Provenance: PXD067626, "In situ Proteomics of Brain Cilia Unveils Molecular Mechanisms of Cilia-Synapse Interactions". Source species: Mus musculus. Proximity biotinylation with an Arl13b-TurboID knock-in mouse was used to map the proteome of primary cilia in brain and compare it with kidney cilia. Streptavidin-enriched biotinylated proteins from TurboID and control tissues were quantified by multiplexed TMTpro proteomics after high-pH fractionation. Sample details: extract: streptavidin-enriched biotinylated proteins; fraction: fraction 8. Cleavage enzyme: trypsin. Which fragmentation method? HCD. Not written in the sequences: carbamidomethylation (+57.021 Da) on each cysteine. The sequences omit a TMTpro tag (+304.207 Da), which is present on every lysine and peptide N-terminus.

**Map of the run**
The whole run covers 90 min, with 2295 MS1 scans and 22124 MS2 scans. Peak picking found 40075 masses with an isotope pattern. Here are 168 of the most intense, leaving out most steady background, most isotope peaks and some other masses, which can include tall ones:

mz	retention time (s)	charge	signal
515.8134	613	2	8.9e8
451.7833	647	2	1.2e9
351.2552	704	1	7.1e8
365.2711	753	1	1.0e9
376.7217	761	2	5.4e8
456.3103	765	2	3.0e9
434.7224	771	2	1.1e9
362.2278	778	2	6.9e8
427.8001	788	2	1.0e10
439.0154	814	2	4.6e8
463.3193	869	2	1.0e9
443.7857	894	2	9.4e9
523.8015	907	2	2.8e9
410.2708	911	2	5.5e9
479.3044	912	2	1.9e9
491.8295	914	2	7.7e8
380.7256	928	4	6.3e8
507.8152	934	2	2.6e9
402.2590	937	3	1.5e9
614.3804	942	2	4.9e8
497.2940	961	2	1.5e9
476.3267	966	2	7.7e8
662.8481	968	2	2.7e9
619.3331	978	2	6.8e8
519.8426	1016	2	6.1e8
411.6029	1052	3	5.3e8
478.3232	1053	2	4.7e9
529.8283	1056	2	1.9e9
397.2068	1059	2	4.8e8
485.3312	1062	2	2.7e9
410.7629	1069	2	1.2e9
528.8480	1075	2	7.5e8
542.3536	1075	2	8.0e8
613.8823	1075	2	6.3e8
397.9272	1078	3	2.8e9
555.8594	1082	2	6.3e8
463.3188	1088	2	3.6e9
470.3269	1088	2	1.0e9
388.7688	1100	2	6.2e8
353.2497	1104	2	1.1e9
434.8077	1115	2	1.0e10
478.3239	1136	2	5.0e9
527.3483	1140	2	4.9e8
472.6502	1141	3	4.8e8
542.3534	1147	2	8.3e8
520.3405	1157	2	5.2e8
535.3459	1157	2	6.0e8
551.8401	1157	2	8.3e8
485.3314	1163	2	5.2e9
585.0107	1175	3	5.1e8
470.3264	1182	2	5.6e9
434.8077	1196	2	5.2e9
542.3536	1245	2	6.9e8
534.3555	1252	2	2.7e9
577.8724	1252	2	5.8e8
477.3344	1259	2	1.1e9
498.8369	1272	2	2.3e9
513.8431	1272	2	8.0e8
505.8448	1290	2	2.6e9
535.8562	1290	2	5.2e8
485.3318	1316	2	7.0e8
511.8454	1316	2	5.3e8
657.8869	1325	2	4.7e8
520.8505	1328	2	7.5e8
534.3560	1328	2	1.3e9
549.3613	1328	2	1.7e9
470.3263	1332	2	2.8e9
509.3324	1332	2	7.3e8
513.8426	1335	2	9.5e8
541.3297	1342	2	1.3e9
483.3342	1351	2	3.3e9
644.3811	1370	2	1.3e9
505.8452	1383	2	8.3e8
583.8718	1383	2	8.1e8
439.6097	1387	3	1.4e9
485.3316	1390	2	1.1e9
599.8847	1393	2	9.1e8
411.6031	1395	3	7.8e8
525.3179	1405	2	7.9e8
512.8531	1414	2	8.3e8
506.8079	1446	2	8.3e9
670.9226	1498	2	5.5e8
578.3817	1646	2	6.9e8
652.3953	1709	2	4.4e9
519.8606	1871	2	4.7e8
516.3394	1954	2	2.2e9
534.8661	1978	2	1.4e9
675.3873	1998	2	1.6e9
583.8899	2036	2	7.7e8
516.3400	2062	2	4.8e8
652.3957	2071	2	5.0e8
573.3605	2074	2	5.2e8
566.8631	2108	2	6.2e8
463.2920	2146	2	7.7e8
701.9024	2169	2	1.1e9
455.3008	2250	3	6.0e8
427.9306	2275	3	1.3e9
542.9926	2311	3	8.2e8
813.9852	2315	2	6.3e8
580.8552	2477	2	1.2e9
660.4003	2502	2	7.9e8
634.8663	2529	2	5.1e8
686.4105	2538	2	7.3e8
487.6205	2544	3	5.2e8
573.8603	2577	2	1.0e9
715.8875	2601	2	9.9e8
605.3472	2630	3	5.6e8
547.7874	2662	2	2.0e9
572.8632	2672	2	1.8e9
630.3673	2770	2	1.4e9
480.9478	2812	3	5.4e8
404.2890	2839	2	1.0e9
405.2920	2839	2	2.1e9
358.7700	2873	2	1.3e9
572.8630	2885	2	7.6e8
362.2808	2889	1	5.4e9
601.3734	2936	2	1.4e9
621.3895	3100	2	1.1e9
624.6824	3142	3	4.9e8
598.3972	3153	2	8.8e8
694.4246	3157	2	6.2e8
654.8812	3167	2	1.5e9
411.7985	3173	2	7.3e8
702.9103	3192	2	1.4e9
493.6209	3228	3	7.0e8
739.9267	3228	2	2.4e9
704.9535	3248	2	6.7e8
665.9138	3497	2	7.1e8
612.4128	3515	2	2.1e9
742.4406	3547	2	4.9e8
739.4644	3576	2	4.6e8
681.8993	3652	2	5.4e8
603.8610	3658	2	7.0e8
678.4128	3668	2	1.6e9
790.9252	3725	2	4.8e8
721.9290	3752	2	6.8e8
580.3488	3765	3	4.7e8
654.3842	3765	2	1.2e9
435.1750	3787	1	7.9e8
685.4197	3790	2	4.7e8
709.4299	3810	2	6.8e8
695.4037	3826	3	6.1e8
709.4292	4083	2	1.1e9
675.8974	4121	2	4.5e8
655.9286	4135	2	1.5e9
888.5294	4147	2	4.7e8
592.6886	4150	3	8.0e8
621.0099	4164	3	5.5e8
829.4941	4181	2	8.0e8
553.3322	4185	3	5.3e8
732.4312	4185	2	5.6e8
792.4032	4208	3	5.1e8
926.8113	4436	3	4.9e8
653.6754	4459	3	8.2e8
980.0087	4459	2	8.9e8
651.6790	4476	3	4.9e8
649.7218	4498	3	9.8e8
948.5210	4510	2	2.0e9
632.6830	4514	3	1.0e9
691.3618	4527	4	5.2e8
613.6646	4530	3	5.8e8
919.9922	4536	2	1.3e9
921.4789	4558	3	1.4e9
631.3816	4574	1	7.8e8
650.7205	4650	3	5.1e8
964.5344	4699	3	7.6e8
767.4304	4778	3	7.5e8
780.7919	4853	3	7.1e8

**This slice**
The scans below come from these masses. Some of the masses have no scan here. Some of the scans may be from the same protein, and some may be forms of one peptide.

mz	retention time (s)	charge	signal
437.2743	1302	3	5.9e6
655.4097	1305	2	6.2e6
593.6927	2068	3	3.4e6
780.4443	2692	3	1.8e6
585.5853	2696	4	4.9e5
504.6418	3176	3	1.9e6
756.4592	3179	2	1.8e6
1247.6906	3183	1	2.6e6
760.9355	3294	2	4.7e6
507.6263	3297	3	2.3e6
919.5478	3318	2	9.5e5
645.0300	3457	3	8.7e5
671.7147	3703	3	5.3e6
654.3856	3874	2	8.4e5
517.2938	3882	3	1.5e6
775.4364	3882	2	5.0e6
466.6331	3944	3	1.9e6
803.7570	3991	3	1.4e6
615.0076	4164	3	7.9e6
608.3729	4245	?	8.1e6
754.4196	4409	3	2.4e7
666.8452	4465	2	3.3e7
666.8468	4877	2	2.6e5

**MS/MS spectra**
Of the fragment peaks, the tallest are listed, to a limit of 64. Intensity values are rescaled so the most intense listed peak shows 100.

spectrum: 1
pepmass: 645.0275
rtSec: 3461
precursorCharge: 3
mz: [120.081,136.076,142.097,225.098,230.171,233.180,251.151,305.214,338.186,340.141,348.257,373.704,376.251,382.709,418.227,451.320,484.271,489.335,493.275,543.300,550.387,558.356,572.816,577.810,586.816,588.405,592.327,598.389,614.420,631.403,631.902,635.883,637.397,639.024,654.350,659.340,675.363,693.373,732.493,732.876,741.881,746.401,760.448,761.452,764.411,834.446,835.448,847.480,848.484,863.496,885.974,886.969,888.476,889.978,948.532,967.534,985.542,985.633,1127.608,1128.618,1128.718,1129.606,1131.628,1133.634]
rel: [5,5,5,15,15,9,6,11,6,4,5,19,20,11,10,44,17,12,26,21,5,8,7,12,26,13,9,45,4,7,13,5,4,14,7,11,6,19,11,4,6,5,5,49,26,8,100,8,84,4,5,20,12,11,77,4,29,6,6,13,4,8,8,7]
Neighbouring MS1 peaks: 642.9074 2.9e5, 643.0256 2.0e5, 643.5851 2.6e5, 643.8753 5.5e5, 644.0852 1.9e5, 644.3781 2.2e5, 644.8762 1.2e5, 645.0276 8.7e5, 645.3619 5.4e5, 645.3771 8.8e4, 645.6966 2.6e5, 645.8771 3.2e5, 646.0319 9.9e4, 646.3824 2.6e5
Ranked matches:
- SEATAAIHSYFK, near certain
Ion assignments:
120.081  imm. F
136.076  imm. Y
225.098  internal HS
251.151  internal IH
305.214  cleaved tag
451.320  y1
484.271  y5-H2O^2
493.275  y5^2
543.300  b8^2
577.810  b9-H2O^2
586.816  b9^2
592.327  b3
598.389  y2
639.024  precursor-H2O^3
659.340  b10-H2O^2
675.363  b4-H2O
693.373  b4
732.876  b11-H2O^2
741.881  b11^2
746.401  b5-H2O
761.452  y3
764.411  b5
835.448  b6
848.484  y4
948.532  b7
967.534  y5-H2O
985.542  y5

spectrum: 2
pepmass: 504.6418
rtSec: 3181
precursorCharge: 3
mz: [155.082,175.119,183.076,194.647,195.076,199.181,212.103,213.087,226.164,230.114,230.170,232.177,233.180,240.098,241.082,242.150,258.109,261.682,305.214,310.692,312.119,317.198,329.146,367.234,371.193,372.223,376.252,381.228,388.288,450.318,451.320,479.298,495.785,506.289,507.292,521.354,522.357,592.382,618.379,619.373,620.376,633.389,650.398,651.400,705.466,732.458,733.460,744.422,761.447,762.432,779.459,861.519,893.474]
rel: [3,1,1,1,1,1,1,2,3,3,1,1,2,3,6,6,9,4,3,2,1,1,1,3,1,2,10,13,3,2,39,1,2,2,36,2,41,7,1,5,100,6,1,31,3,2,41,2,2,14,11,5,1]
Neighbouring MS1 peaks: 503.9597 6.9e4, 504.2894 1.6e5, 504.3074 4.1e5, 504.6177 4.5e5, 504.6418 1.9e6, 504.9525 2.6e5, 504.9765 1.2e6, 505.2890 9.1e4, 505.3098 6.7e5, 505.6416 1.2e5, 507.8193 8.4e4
Ranked matches:
- AMLIQEAK, near certain
Ion assignments:
226.164  y1^2
230.114  internal QE-CO
240.098  internal QE-H2O
242.150  internal IQ
258.109  internal QE
261.682  y2^2
305.214  cleaved tag
317.198  y3-H2O^2
329.146  internal QEA
371.193  internal IQE
376.252  b1
381.228  y4-H2O^2
451.320  y1
479.298  a2
507.292  b2
522.357  y2
592.382  a3
620.376  b3
633.389  y3-H2O
651.400  y3
705.466  a4
733.460  b4
761.447  y4-H2O
762.432  y4-NH3
779.459  y4
861.519  b5

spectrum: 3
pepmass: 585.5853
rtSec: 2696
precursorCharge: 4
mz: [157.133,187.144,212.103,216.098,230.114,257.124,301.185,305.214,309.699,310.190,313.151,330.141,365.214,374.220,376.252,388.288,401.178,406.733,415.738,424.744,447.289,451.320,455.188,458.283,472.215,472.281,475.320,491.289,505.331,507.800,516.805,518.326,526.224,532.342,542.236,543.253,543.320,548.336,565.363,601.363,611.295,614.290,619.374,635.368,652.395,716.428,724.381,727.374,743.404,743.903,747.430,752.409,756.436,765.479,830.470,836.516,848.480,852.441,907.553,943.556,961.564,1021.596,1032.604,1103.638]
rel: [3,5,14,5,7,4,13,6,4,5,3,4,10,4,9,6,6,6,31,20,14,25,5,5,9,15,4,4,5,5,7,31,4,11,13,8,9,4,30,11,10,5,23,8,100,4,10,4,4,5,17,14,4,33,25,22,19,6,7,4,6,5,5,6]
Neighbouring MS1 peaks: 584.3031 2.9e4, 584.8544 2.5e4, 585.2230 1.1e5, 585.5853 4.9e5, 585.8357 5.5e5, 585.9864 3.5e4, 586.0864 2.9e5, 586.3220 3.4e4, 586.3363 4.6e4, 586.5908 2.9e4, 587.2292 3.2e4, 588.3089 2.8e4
Ranked matches:
- AAATQTIAASQNAAISNK, near certain
Ion assignments:
212.103  internal TQ-H2O
216.098  internal SQ
230.114  internal TQ
257.124  internal NAA
305.214  cleaved tag
330.141  internal SQN
376.252  b1
401.178  internal ASQN
447.289  b2
451.320  y1
518.326  b3
548.336  y2-NH3
565.363  y2
601.363  b4-H2O
619.374  b4
635.368  y3-NH3
652.395  y3
747.430  b5
765.479  y4
830.470  b6-H2O
836.516  y5
848.480  b6
907.553  y6
943.556  b7-H2O
961.564  b7
1021.596  y7
1032.604  b8
1103.638  b9

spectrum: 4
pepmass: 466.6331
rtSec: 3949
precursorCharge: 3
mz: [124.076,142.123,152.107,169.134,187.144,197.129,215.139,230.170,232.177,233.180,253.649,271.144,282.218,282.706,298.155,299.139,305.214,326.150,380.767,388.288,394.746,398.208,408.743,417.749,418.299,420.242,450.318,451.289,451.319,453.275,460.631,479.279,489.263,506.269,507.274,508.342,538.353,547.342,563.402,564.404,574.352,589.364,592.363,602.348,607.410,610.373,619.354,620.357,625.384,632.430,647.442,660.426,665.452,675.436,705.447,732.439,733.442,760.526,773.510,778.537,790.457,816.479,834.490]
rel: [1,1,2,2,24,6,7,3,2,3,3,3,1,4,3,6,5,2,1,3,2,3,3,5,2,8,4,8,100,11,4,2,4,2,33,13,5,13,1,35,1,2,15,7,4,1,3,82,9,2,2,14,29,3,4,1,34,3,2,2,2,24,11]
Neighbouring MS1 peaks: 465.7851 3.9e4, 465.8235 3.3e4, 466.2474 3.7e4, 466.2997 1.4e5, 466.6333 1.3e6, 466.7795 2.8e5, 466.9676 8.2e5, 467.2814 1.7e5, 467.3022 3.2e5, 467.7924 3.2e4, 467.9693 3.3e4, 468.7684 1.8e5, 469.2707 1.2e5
Ranked matches:
- DSLLTLK, near certain
Ion assignments:
187.144  internal LT-CO
197.129  internal LT-H2O
215.139  internal LT
282.706  y2^2
305.214  cleaved tag
380.767  y4-H2O^2
420.242  b1
451.319  y1
460.631  precursor-H2O^3
479.279  a2
489.263  b2-H2O
507.274  b2
564.404  y2
592.363  a3
602.348  b3-H2O
620.357  b3
647.442  y3-H2O
665.452  y3
705.447  a4
733.442  b4
760.526  y4-H2O
778.537  y4
816.479  b5-H2O
834.490  b5

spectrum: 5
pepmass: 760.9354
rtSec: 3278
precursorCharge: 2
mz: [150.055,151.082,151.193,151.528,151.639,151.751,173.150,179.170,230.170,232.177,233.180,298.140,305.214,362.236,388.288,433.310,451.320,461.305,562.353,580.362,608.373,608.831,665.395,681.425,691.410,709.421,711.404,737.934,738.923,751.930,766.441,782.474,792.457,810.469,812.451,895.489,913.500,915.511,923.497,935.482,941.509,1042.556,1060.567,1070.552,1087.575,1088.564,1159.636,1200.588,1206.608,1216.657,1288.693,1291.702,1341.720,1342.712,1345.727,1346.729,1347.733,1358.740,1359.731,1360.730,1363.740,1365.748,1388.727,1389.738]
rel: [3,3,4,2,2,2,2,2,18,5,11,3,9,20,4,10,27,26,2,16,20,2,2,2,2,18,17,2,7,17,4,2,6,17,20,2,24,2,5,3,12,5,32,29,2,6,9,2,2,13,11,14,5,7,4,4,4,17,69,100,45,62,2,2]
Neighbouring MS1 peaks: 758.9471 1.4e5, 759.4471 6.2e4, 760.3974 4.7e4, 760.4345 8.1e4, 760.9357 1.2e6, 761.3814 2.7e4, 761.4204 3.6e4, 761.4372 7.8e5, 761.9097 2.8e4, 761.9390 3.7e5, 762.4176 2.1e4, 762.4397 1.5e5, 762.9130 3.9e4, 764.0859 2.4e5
Ranked matches:
- GVFTTMEK, near certain
Ion assignments:
305.214  cleaved tag
362.236  b1
433.310  a2
451.320  y1
461.305  b2
562.353  y2-H2O
580.362  y2
608.373  b3
681.425  a4
691.410  b4-H2O
709.421  b4
711.404  y3
751.930  precursor-H2O^2
782.474  a5
792.457  b5-H2O
810.469  b5
812.451  y4
895.489  y5-H2O
913.500  y5
923.497  b6-H2O
941.509  b6
1042.556  y6-H2O
1060.567  y6
1070.552  b7
1159.636  y7

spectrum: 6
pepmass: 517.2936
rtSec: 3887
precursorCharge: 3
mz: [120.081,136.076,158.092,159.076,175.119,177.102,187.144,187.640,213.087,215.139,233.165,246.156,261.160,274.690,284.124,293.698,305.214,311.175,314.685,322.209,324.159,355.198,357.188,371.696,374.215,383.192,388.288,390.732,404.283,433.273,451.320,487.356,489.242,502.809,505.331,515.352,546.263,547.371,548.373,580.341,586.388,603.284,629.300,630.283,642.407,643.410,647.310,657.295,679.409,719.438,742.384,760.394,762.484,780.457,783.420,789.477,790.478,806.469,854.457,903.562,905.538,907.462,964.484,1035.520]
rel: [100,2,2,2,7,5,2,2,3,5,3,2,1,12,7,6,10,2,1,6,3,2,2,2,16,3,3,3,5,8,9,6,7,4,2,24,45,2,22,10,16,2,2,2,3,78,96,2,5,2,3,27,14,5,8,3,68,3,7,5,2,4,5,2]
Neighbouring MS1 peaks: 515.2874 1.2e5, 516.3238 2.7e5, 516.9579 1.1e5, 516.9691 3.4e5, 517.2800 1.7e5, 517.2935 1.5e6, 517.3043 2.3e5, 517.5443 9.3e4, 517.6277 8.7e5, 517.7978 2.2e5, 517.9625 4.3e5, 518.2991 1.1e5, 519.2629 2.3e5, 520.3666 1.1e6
Ranked matches:
- PIAGFITGDQAR, near certain
Ion assignments:
120.081  imm. F
158.092  y1-NH3
159.076  internal TG
175.119  y1
187.144  internal IT-CO
215.139  internal IT
233.165  internal FI-CO
246.156  y2
261.160  internal FI
305.214  cleaved tag
324.159  y6^2
357.188  y3-NH3
371.696  y7-H2O^2
374.215  y3
487.356  a2
489.242  y4
515.352  b2
546.263  y5
586.388  b3
629.300  y6-H2O
630.283  y6-NH3
643.410  b4
647.310  y6
742.384  y7-H2O
760.394  y7
762.484  a5
790.478  b5
903.562  b6
907.462  y8
964.484  y9
1035.520  y10

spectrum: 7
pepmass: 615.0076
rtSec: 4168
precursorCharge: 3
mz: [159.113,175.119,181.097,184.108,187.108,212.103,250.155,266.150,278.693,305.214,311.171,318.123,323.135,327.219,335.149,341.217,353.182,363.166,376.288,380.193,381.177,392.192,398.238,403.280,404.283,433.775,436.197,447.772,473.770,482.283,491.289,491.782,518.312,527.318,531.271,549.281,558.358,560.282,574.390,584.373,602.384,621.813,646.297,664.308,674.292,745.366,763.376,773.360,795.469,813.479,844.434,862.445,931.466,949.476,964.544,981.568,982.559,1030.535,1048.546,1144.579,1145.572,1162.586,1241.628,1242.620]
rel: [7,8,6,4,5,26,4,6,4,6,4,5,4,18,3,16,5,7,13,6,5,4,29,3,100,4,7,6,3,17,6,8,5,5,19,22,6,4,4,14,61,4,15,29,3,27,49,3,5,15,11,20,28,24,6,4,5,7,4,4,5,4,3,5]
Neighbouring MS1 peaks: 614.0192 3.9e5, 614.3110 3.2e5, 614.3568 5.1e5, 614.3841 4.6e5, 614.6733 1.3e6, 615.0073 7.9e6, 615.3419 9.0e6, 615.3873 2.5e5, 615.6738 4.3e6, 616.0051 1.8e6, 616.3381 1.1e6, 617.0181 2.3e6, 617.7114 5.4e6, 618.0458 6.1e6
Ranked matches: unknown

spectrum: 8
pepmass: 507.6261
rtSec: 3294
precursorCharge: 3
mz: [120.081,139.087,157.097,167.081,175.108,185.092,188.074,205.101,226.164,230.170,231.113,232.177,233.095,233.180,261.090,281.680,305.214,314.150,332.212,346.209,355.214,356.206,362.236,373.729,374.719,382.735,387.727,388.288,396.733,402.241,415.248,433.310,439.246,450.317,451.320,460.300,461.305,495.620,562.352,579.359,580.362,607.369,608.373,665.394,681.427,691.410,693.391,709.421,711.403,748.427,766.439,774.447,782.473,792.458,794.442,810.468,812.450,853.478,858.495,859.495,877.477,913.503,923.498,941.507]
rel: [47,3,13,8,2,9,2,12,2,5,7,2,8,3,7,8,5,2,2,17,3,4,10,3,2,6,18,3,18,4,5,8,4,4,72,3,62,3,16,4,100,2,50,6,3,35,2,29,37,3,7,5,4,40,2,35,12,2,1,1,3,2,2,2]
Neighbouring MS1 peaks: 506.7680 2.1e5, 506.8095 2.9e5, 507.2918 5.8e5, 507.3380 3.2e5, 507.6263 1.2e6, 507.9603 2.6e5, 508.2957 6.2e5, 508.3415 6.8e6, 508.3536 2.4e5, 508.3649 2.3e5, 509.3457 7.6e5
Same neutral mass as scan 5, at another charge and at about the same time. The peaks in common include that scan's b4, b5, b6, y1, y2, y3, y4 and y5.
Ranked matches:
- GVFTTMEK, near certain
Ion assignments:
120.081  imm. F
205.101  internal TM-CO
226.164  y1^2
233.095  internal TM
261.090  internal ME
281.680  y2-H2O^2
305.214  cleaved tag
356.206  y3^2
362.236  b1
433.310  a2
451.320  y1
461.305  b2
562.352  y2-H2O
580.362  y2
608.373  b3
681.427  a4
691.410  b4-H2O
693.391  y3-H2O
709.421  b4
711.403  y3
782.473  a5
792.458  b5-H2O
794.442  y4-H2O
810.468  b5
812.450  y4
913.503  y5
923.498  b6-H2O
941.507  b6

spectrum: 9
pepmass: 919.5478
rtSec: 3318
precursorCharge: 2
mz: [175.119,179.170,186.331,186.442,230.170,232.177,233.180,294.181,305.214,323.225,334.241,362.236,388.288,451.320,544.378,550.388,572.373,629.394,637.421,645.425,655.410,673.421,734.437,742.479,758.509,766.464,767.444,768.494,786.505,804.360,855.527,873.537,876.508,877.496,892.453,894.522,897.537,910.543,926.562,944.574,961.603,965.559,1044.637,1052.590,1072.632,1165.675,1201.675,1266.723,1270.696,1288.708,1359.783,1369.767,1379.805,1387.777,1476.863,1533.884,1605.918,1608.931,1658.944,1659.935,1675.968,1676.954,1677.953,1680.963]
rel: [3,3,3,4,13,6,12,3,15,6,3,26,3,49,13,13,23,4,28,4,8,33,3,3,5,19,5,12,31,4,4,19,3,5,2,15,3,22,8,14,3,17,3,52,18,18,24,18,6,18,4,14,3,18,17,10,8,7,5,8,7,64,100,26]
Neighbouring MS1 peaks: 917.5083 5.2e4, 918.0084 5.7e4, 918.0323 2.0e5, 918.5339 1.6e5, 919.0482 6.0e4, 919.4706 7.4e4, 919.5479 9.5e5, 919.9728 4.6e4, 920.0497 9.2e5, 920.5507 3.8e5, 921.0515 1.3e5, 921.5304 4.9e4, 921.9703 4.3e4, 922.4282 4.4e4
Ranked matches:
- GPLTISAQESVK, near certain
Ion assignments:
305.214  cleaved tag
334.241  a1
362.236  b1
451.320  y1
544.378  a3
550.388  y2
572.373  b3
637.421  y3
645.425  a4
655.410  b4-H2O
673.421  b4
758.509  a5
766.464  y4
768.494  b5-H2O
786.505  b5
855.527  b6-H2O
873.537  b6
876.508  y5-H2O
877.496  y5-NH3
894.522  y5
910.543  precursor-H2O^2
926.562  b7-H2O
944.574  b7
965.559  y6
1044.637  a8
1052.590  y7
1072.632  b8
1165.675  y8
1201.675  b9
1266.723  y9
1270.696  b10-H2O
1288.708  b10
1359.783  a11
1369.767  b11-H2O
1379.805  y10
1387.777  b11
1476.863  y11

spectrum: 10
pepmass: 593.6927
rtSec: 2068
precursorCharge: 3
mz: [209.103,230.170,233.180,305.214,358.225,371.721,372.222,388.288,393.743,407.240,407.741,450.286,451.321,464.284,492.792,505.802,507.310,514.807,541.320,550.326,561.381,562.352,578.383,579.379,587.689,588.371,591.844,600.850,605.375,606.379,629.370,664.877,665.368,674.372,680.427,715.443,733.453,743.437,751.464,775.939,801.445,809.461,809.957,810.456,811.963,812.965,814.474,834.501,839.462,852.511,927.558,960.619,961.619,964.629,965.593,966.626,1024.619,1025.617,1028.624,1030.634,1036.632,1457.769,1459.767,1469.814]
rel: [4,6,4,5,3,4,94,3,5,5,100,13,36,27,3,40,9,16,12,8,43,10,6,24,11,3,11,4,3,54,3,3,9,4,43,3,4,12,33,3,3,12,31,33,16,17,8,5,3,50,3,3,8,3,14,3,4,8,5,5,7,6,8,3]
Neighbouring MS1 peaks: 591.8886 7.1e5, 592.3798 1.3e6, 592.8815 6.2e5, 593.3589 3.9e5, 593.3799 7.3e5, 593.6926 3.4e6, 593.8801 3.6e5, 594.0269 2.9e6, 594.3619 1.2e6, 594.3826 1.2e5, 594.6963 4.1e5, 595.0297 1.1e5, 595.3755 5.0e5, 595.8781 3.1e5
Ranked matches:
- TTVHAITATQK, near certain
Ion assignments:
209.103  internal HA
305.214  cleaved tag
372.222  b4^2
407.741  b5^2
451.321  y1
464.284  b6^2
505.802  b7-H2O^2
507.310  b2
514.807  b7^2
541.320  b8-H2O^2
550.326  b8^2
562.352  y2-NH3
578.383  a3
579.379  y2
587.689  precursor-H2O^3
588.371  b3-H2O
591.844  b9-H2O^2
600.850  b9^2
606.379  b3
664.877  b10^2
680.427  y3
715.443  a4
733.453  y4-H2O
743.437  b4
751.464  y4
814.474  b5
834.501  y5-H2O
852.511  y5
927.558  b6
965.593  y6
1036.632  y7

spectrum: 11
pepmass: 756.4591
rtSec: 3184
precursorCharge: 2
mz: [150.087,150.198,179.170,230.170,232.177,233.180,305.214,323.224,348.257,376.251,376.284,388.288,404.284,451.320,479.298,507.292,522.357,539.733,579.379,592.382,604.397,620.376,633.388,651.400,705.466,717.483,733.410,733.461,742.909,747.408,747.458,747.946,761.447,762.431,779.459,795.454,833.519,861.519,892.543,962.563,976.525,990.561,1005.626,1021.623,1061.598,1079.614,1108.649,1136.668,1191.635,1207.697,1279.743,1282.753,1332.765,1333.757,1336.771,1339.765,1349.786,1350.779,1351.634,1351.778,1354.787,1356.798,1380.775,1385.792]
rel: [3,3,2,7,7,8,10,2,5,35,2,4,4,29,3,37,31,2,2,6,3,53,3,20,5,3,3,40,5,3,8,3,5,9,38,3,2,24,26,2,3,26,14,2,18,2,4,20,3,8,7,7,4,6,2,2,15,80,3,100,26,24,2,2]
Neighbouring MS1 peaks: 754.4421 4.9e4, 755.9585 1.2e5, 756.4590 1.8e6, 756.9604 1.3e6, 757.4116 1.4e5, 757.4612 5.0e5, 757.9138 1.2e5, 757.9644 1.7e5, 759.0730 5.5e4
Same neutral mass as scan 2, in a different charge state and at about the same time. Shared peaks include that scan's b2, b3, b4, b5, y1, y2, y3 and y4.
Ranked matches:
- AMLIQEAK, near certain
Ion assignments:
305.214  cleaved tag
348.257  a1
376.251  b1
451.320  y1
479.298  a2
507.292  b2
522.357  y2
592.382  a3
620.376  b3
633.388  y3-H2O
651.400  y3
705.466  a4
733.461  b4
747.458  precursor-H2O^2
747.946  precursor-NH3^2
761.447  y4-H2O
762.431  y4-NH3
779.459  y4
833.519  a5
861.519  b5
892.543  y5
962.563  a6
990.561  b6
1005.626  y6
1061.598  b7
1136.668  y7

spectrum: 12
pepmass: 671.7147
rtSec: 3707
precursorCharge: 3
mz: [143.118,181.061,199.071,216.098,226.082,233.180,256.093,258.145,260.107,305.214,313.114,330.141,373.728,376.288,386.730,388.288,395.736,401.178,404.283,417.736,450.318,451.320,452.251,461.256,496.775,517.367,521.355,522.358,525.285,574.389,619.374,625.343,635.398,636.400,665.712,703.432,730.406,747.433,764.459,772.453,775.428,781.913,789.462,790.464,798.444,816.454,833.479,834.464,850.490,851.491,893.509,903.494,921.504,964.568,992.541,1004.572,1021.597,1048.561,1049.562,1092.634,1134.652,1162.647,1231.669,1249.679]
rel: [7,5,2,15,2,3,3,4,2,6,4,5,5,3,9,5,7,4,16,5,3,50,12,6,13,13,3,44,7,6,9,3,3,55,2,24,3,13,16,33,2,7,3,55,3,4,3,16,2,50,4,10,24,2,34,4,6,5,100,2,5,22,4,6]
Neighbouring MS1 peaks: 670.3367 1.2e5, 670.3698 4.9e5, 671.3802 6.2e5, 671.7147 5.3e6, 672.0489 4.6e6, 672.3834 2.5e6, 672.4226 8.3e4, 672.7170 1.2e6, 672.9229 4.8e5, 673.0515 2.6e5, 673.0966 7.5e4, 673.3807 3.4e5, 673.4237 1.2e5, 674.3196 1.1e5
Ranked matches:
- VLGESMAGISQNAK, near certain
Ion assignments:
216.098  internal SQ
258.145  internal GIS
260.107  internal MAG
305.214  cleaved tag
330.141  internal SQN
376.288  a1
401.178  internal SQNA
404.283  b1
417.736  y5-NH3^2
451.320  y1
517.367  b2
522.358  y2
574.389  b3
619.374  y3-NH3
636.400  y3
665.712  precursor-H2O^3
703.432  b4
747.433  y4-NH3
764.459  y4
772.453  b5-H2O
790.464  b5
833.479  y5-H2O
834.464  y5-NH3
851.491  y5
893.509  a6
903.494  b6-H2O
921.504  b6
964.568  y6
992.541  b7
1004.572  y7-NH3
1021.597  y7
1049.562  b8
1092.634  y8
1134.652  a9
1162.647  b9
1231.669  b10-H2O
1249.679  b10

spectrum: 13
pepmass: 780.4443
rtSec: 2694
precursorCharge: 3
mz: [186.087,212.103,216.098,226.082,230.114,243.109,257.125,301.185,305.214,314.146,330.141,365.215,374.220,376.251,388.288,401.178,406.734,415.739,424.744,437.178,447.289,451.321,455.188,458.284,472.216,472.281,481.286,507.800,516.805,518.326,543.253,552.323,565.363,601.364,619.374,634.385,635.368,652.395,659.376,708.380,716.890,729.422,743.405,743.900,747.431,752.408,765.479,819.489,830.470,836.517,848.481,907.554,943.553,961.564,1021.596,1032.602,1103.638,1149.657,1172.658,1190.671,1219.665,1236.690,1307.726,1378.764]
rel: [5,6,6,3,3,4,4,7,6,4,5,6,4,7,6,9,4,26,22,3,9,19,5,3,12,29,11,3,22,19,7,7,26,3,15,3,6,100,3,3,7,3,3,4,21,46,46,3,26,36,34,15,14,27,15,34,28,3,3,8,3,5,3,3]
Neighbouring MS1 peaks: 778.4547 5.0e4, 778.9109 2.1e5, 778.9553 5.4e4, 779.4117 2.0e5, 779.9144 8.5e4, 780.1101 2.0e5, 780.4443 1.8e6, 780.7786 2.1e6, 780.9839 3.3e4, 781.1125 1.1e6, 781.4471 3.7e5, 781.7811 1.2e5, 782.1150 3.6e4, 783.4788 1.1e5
The same neutral mass as scan 3, at another charge and at about the same time. The peaks in common include scan 3's b9, y1, y2, y3, y4, y5, y6 and y7.
Ranked matches:
- AAATQTIAASQNAAISNK, near certain
Ion assignments:
186.087  internal NA
212.103  internal TQ-H2O
216.098  internal SQ
230.114  internal TQ
243.109  internal QN
257.125  internal NAA
305.214  cleaved tag
314.146  internal QNA
330.141  internal SQN
376.251  b1
401.178  internal ASQN
447.289  b2
451.321  y1
518.326  b3
565.363  y2
601.364  b4-H2O
619.374  b4
634.385  y3-H2O
635.368  y3-NH3
652.395  y3
729.422  b5-H2O
747.431  b5
765.479  y4
819.489  y5-NH3
830.470  b6-H2O
836.517  y5
848.481  b6
907.554  y6
943.553  b7-H2O
961.564  b7
1021.596  y7
1032.602  b8
1103.638  b9
1149.657  y8
1172.658  b10-H2O
1190.671  b10
1219.665  y9-NH3
1236.690  y9
1307.726  y10
1378.764  y11

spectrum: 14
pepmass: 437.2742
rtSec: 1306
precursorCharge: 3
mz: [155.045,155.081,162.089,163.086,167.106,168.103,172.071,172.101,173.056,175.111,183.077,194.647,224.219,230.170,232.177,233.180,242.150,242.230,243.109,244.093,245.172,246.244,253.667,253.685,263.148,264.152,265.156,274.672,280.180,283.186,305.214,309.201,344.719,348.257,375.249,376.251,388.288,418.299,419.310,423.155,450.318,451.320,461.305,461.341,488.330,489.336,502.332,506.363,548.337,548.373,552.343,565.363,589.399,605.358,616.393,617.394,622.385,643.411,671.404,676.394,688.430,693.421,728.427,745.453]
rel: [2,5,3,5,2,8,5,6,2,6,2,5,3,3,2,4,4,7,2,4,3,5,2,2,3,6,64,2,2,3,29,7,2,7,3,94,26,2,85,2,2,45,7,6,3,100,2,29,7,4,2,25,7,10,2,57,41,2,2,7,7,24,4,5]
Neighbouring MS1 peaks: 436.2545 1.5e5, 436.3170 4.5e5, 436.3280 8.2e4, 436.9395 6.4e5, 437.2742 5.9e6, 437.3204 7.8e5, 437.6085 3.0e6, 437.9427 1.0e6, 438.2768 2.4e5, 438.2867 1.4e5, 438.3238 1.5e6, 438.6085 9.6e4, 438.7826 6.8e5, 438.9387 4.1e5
Ranked matches:
- ALQAGNK, near certain
Ion assignments:
172.071  internal GN
242.150  internal LQ
243.109  internal AGN
274.672  y2-NH3^2
283.186  y2^2
305.214  cleaved tag
348.257  a1
376.251  b1
451.320  y1
461.341  a2
489.336  b2
548.337  y2-NH3
565.363  y2
589.399  a3
605.358  y3-NH3
617.394  b3
622.385  y3
671.404  b4-NH3
676.394  y4-NH3
688.430  b4
693.421  y4
728.427  b5-NH3
745.453  b5

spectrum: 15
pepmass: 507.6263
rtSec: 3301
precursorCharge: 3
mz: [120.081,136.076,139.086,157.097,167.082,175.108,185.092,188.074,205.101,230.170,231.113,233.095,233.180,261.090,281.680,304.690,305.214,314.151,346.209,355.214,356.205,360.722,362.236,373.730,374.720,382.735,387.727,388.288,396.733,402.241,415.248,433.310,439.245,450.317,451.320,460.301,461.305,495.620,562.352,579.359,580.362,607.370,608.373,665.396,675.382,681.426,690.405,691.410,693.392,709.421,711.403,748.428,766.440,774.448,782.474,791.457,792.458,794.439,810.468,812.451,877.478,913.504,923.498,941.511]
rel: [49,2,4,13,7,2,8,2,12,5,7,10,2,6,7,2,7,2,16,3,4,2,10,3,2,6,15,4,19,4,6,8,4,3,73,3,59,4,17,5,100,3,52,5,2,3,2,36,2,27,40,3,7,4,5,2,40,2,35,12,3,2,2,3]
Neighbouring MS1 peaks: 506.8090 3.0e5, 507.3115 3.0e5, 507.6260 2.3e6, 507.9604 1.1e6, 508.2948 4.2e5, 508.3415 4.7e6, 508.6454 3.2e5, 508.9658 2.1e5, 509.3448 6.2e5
The same precursor as scan 8 and at about the same time. Recurring here: that scan's b5, b6, y1, y2, y3, y3^2, y4 and y5.
Ranked matches:
- GVFTTMEK, near certain
Ion assignments:
120.081  imm. F
205.101  internal TM-CO
233.095  internal TM
261.090  internal ME
281.680  y2-H2O^2
305.214  cleaved tag
356.205  y3^2
362.236  b1
433.310  a2
451.320  y1
461.305  b2
562.352  y2-H2O
580.362  y2
608.373  b3
681.426  a4
691.410  b4-H2O
693.392  y3-H2O
709.421  b4
711.403  y3
782.474  a5
792.458  b5-H2O
794.439  y4-H2O
810.468  b5
812.451  y4
913.504  y5
923.498  b6-H2O
941.511  b6

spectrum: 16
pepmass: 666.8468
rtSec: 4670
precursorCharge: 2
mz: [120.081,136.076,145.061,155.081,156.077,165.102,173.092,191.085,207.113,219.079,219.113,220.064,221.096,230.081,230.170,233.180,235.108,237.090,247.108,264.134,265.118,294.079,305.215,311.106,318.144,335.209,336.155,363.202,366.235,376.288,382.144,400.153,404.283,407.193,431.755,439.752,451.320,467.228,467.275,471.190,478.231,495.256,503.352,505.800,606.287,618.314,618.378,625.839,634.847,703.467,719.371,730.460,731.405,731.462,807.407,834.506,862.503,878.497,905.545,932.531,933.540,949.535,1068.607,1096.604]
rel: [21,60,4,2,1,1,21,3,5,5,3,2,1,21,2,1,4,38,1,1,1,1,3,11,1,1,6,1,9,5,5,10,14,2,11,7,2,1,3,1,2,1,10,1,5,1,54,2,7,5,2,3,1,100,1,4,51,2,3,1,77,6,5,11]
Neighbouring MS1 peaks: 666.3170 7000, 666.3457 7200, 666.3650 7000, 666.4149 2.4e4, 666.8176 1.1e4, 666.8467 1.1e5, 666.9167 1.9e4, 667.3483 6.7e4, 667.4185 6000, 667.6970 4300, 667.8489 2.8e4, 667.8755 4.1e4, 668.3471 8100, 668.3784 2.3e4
Ranked matches:
- VVDLMAYM(ox)A, near certain
Ion assignments:
136.076  imm. Y
173.092  y2-CH4SO
207.113  internal AY-CO
219.079  y2-H2O
235.108  internal AY
237.090  y2
305.215  cleaved tag
311.106  internal YM(ox)
336.155  y3-CH4SO
376.288  a1
382.144  y3-H2O
400.153  y3
404.283  b1
407.193  y4-CH4SO
471.190  y4
503.352  b2
618.378  b3
634.847  precursor-CH4SO^2
703.467  a4
731.462  b4
834.506  a5
862.503  b5
905.545  a6
933.540  b6
1068.607  a7
1096.604  b7

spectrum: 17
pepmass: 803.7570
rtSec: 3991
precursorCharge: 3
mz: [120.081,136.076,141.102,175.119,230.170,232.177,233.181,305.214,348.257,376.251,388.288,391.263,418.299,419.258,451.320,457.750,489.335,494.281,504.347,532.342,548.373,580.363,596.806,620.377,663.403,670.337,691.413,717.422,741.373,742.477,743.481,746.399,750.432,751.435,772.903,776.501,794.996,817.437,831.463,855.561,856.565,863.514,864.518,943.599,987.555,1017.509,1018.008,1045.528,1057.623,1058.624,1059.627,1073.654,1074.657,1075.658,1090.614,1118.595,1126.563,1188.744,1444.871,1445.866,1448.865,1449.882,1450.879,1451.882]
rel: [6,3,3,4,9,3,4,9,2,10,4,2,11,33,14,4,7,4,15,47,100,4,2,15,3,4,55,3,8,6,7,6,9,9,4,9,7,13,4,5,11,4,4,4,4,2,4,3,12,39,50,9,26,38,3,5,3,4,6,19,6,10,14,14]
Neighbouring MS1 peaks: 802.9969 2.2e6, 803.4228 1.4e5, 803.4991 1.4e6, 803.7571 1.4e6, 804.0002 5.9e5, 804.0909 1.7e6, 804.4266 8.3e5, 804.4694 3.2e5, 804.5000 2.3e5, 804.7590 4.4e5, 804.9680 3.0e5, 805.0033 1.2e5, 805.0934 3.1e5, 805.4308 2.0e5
Ranked matches:
- APSADAPMFVMGVNHEK, near certain
Ion assignments:
120.081  imm. F
305.214  cleaved tag
348.257  a1
376.251  b1
451.320  y1
494.281  y6^2
532.342  a3
580.363  y2
717.422  y3
746.399  b5
817.437  b6
831.463  y4
987.555  y6
1017.509  y16^2
1018.008  y16^2 M+1
1045.528  b8
1118.595  y7

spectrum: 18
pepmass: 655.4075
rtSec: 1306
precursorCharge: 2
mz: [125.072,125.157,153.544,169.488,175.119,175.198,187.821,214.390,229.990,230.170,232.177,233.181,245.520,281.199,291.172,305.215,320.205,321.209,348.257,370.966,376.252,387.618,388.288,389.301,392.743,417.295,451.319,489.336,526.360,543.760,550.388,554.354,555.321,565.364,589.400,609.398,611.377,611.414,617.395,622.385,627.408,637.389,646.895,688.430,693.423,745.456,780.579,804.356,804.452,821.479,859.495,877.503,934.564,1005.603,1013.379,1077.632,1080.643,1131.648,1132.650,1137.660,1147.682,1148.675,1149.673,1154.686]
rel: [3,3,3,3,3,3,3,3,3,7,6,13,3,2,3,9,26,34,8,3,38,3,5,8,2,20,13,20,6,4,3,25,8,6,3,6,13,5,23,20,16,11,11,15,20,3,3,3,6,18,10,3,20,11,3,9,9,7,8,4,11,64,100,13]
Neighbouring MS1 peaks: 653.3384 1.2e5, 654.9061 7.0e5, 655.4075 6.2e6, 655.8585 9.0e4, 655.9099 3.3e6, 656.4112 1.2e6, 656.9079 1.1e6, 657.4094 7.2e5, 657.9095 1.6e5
Same neutral mass as scan 14, in a different charge state and at about the same time. Recurring here: scan 14's b2, b3, b4, b5, y1, y2, y3 and y4.
Ranked matches:
- ALQAGNK, near certain
Ion assignments:
305.215  cleaved tag
348.257  a1
376.252  b1
451.319  y1
489.336  b2
565.364  y2
589.400  a3
617.395  b3
622.385  y3
646.895  precursor-NH3^2
688.430  b4
693.423  y4
745.456  b5
804.452  y5-NH3
821.479  y5
859.495  b6
934.564  y6

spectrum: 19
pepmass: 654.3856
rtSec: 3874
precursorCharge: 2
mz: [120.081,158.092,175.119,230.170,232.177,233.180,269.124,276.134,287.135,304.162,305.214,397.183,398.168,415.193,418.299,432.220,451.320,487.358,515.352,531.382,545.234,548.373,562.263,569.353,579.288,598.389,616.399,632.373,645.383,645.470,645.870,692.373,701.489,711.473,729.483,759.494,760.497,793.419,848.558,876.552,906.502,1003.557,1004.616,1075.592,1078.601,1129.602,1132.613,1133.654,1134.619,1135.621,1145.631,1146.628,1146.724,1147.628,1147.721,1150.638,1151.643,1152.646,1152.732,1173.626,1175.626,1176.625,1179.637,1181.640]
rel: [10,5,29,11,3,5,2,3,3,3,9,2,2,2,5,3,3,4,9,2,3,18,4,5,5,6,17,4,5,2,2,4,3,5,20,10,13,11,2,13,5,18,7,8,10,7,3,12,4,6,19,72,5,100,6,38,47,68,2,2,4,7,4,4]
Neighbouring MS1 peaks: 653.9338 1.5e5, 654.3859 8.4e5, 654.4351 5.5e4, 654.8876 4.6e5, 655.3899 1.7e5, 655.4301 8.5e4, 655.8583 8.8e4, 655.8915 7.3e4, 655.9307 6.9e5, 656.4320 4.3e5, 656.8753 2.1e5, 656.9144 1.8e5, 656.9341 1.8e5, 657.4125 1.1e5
Ranked matches:
- PITIFQER, near certain
Ion assignments:
120.081  imm. F
158.092  y1-NH3
175.119  y1
287.135  y2-NH3
304.162  y2
305.214  cleaved tag
415.193  y3-NH3
432.220  y3
487.358  a2
515.352  b2
562.263  y4-NH3
579.288  y4
598.389  b3-H2O
616.399  b3
645.383  precursor-H2O^2
645.870  precursor-NH3^2
692.373  y5
701.489  a4
711.473  b4-H2O
729.483  b4
793.419  y6
848.558  a5
876.552  b5
906.502  y7
1004.616  b6
1133.654  b7

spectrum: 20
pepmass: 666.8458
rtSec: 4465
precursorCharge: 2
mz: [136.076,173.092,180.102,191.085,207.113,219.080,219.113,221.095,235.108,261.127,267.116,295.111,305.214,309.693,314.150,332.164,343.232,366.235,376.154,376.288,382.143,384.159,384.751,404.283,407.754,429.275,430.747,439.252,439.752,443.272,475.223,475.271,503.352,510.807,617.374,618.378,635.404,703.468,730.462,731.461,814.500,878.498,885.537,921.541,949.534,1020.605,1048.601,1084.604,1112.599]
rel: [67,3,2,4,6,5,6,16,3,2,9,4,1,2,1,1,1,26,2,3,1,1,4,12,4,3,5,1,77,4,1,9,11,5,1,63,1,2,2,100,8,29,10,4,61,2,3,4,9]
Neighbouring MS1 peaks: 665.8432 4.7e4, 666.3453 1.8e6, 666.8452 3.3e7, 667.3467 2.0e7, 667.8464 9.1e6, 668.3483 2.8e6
The same precursor as scan 16, but 3 min earlier. A modification may sit on another residue here, which would move the fragments between the two sites. The peaks in common include scan 16's b1, b2, b3 and b4.
Ranked matches:
- VVDLM(ox)AYMA, near certain
Ion assignments:
136.076  imm. Y
191.085  internal M(ox)A-CO
207.113  internal AY-CO
219.080  internal M(ox)A
221.095  y2
235.108  internal AY
261.127  internal LM(ox)
267.116  internal YM-CO
295.111  internal YM
305.214  cleaved tag
332.164  internal LM(ox)A
376.154  internal DLM(ox)
376.288  a1
382.143  internal M(ox)AY
384.159  y3
404.283  b1
475.223  internal VDLM(ox)
503.352  b2
618.378  b3
703.468  a4
731.461  b4
814.500  b5-CH4SO
878.498  b5
885.537  b6-CH4SO
921.541  a6
949.534  b6
1048.601  b7-CH4SO
1084.604  a7
1112.599  b7

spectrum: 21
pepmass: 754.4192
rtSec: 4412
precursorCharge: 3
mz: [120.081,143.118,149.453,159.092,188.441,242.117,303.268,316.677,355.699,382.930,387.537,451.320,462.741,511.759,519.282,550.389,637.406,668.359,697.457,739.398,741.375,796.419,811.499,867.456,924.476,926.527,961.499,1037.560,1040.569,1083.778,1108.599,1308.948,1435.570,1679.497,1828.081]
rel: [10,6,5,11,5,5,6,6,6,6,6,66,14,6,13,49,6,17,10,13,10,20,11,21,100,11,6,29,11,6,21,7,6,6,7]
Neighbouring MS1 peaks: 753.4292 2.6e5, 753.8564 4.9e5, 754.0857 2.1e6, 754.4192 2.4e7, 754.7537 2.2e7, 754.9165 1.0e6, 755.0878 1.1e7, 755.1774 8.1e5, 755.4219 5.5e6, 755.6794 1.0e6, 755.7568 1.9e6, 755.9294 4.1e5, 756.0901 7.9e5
Ranked matches:
- TFDAGAGIALNDNFVK, near certain
Ion assignments:
120.081  imm. F
451.320  y1
550.389  y2
668.359  b3
697.457  y3
739.398  b4
796.419  b5
811.499  y4
867.456  b6
924.476  b7
926.527  y5
1037.560  b8
1040.569  y6
1108.599  b9

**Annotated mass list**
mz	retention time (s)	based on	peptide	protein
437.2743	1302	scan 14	ALQAGNK	Tln2
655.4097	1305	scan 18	ALQAGNK	Tln2
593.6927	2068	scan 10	TTVHAITATQK	Gapdh
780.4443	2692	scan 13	AAATQTIAASQNAAISNK	Tln2
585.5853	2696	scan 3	AAATQTIAASQNAAISNK	Tln2
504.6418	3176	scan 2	AMLIQEAK	Tln2
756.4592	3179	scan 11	AMLIQEAK	Tln2
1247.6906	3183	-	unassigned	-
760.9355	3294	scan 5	GVFTTMEK	Gapdh
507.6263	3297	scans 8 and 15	GVFTTMEK	Gapdh
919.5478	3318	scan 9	GPLTISAQESVK	Itsn1
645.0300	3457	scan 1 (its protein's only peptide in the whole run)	SEATAAIHSYFK	Nars2 (rests on one peptide)
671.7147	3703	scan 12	VLGESMAGISQNAK	Tln2
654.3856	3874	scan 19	PITIFQER	Gapdh
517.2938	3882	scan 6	PIAGFITGDQAR	Itsn1
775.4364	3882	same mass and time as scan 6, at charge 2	PIAGFITGDQAR	Itsn1
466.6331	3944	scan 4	DSLLTLK	Itsn1
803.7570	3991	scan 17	APSADAPMFVMGVNHEK	Gapdh
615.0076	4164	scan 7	unassigned	-
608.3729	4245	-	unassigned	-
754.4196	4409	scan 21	TFDAGAGIALNDNFVK	Gapdh
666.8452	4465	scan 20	VVDLM(ox)AYMA	Gapdh
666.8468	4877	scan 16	VVDLMAYM(ox)A	Gapdh

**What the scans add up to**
- Scans 2, 3, 11, 12, 13, 14 and 18: 4 peptides of Talin-2 (Tln2, Q71LX4). These scans cover residues 930-947, 1166-1173, 1405-1418 and 1879-1885 of its 2375 residues.
- Scans 4, 6 and 9: 3 peptides of Intersectin-1 (Itsn1, Q9Z0R4). These scans cover residues 34-45, 562-568 and 728-739 of its 1714 residues.
- Scans 5, 8, 10, 15, 16, 17, 19, 20 and 21: 6 peptides of Glyceraldehyde-3-phosphate dehydrogenase (Gapdh, P16858). These scans cover residues 71-78, 98-105, 121-137, 174-184, 292-307 and 322-330 of its 333 residues.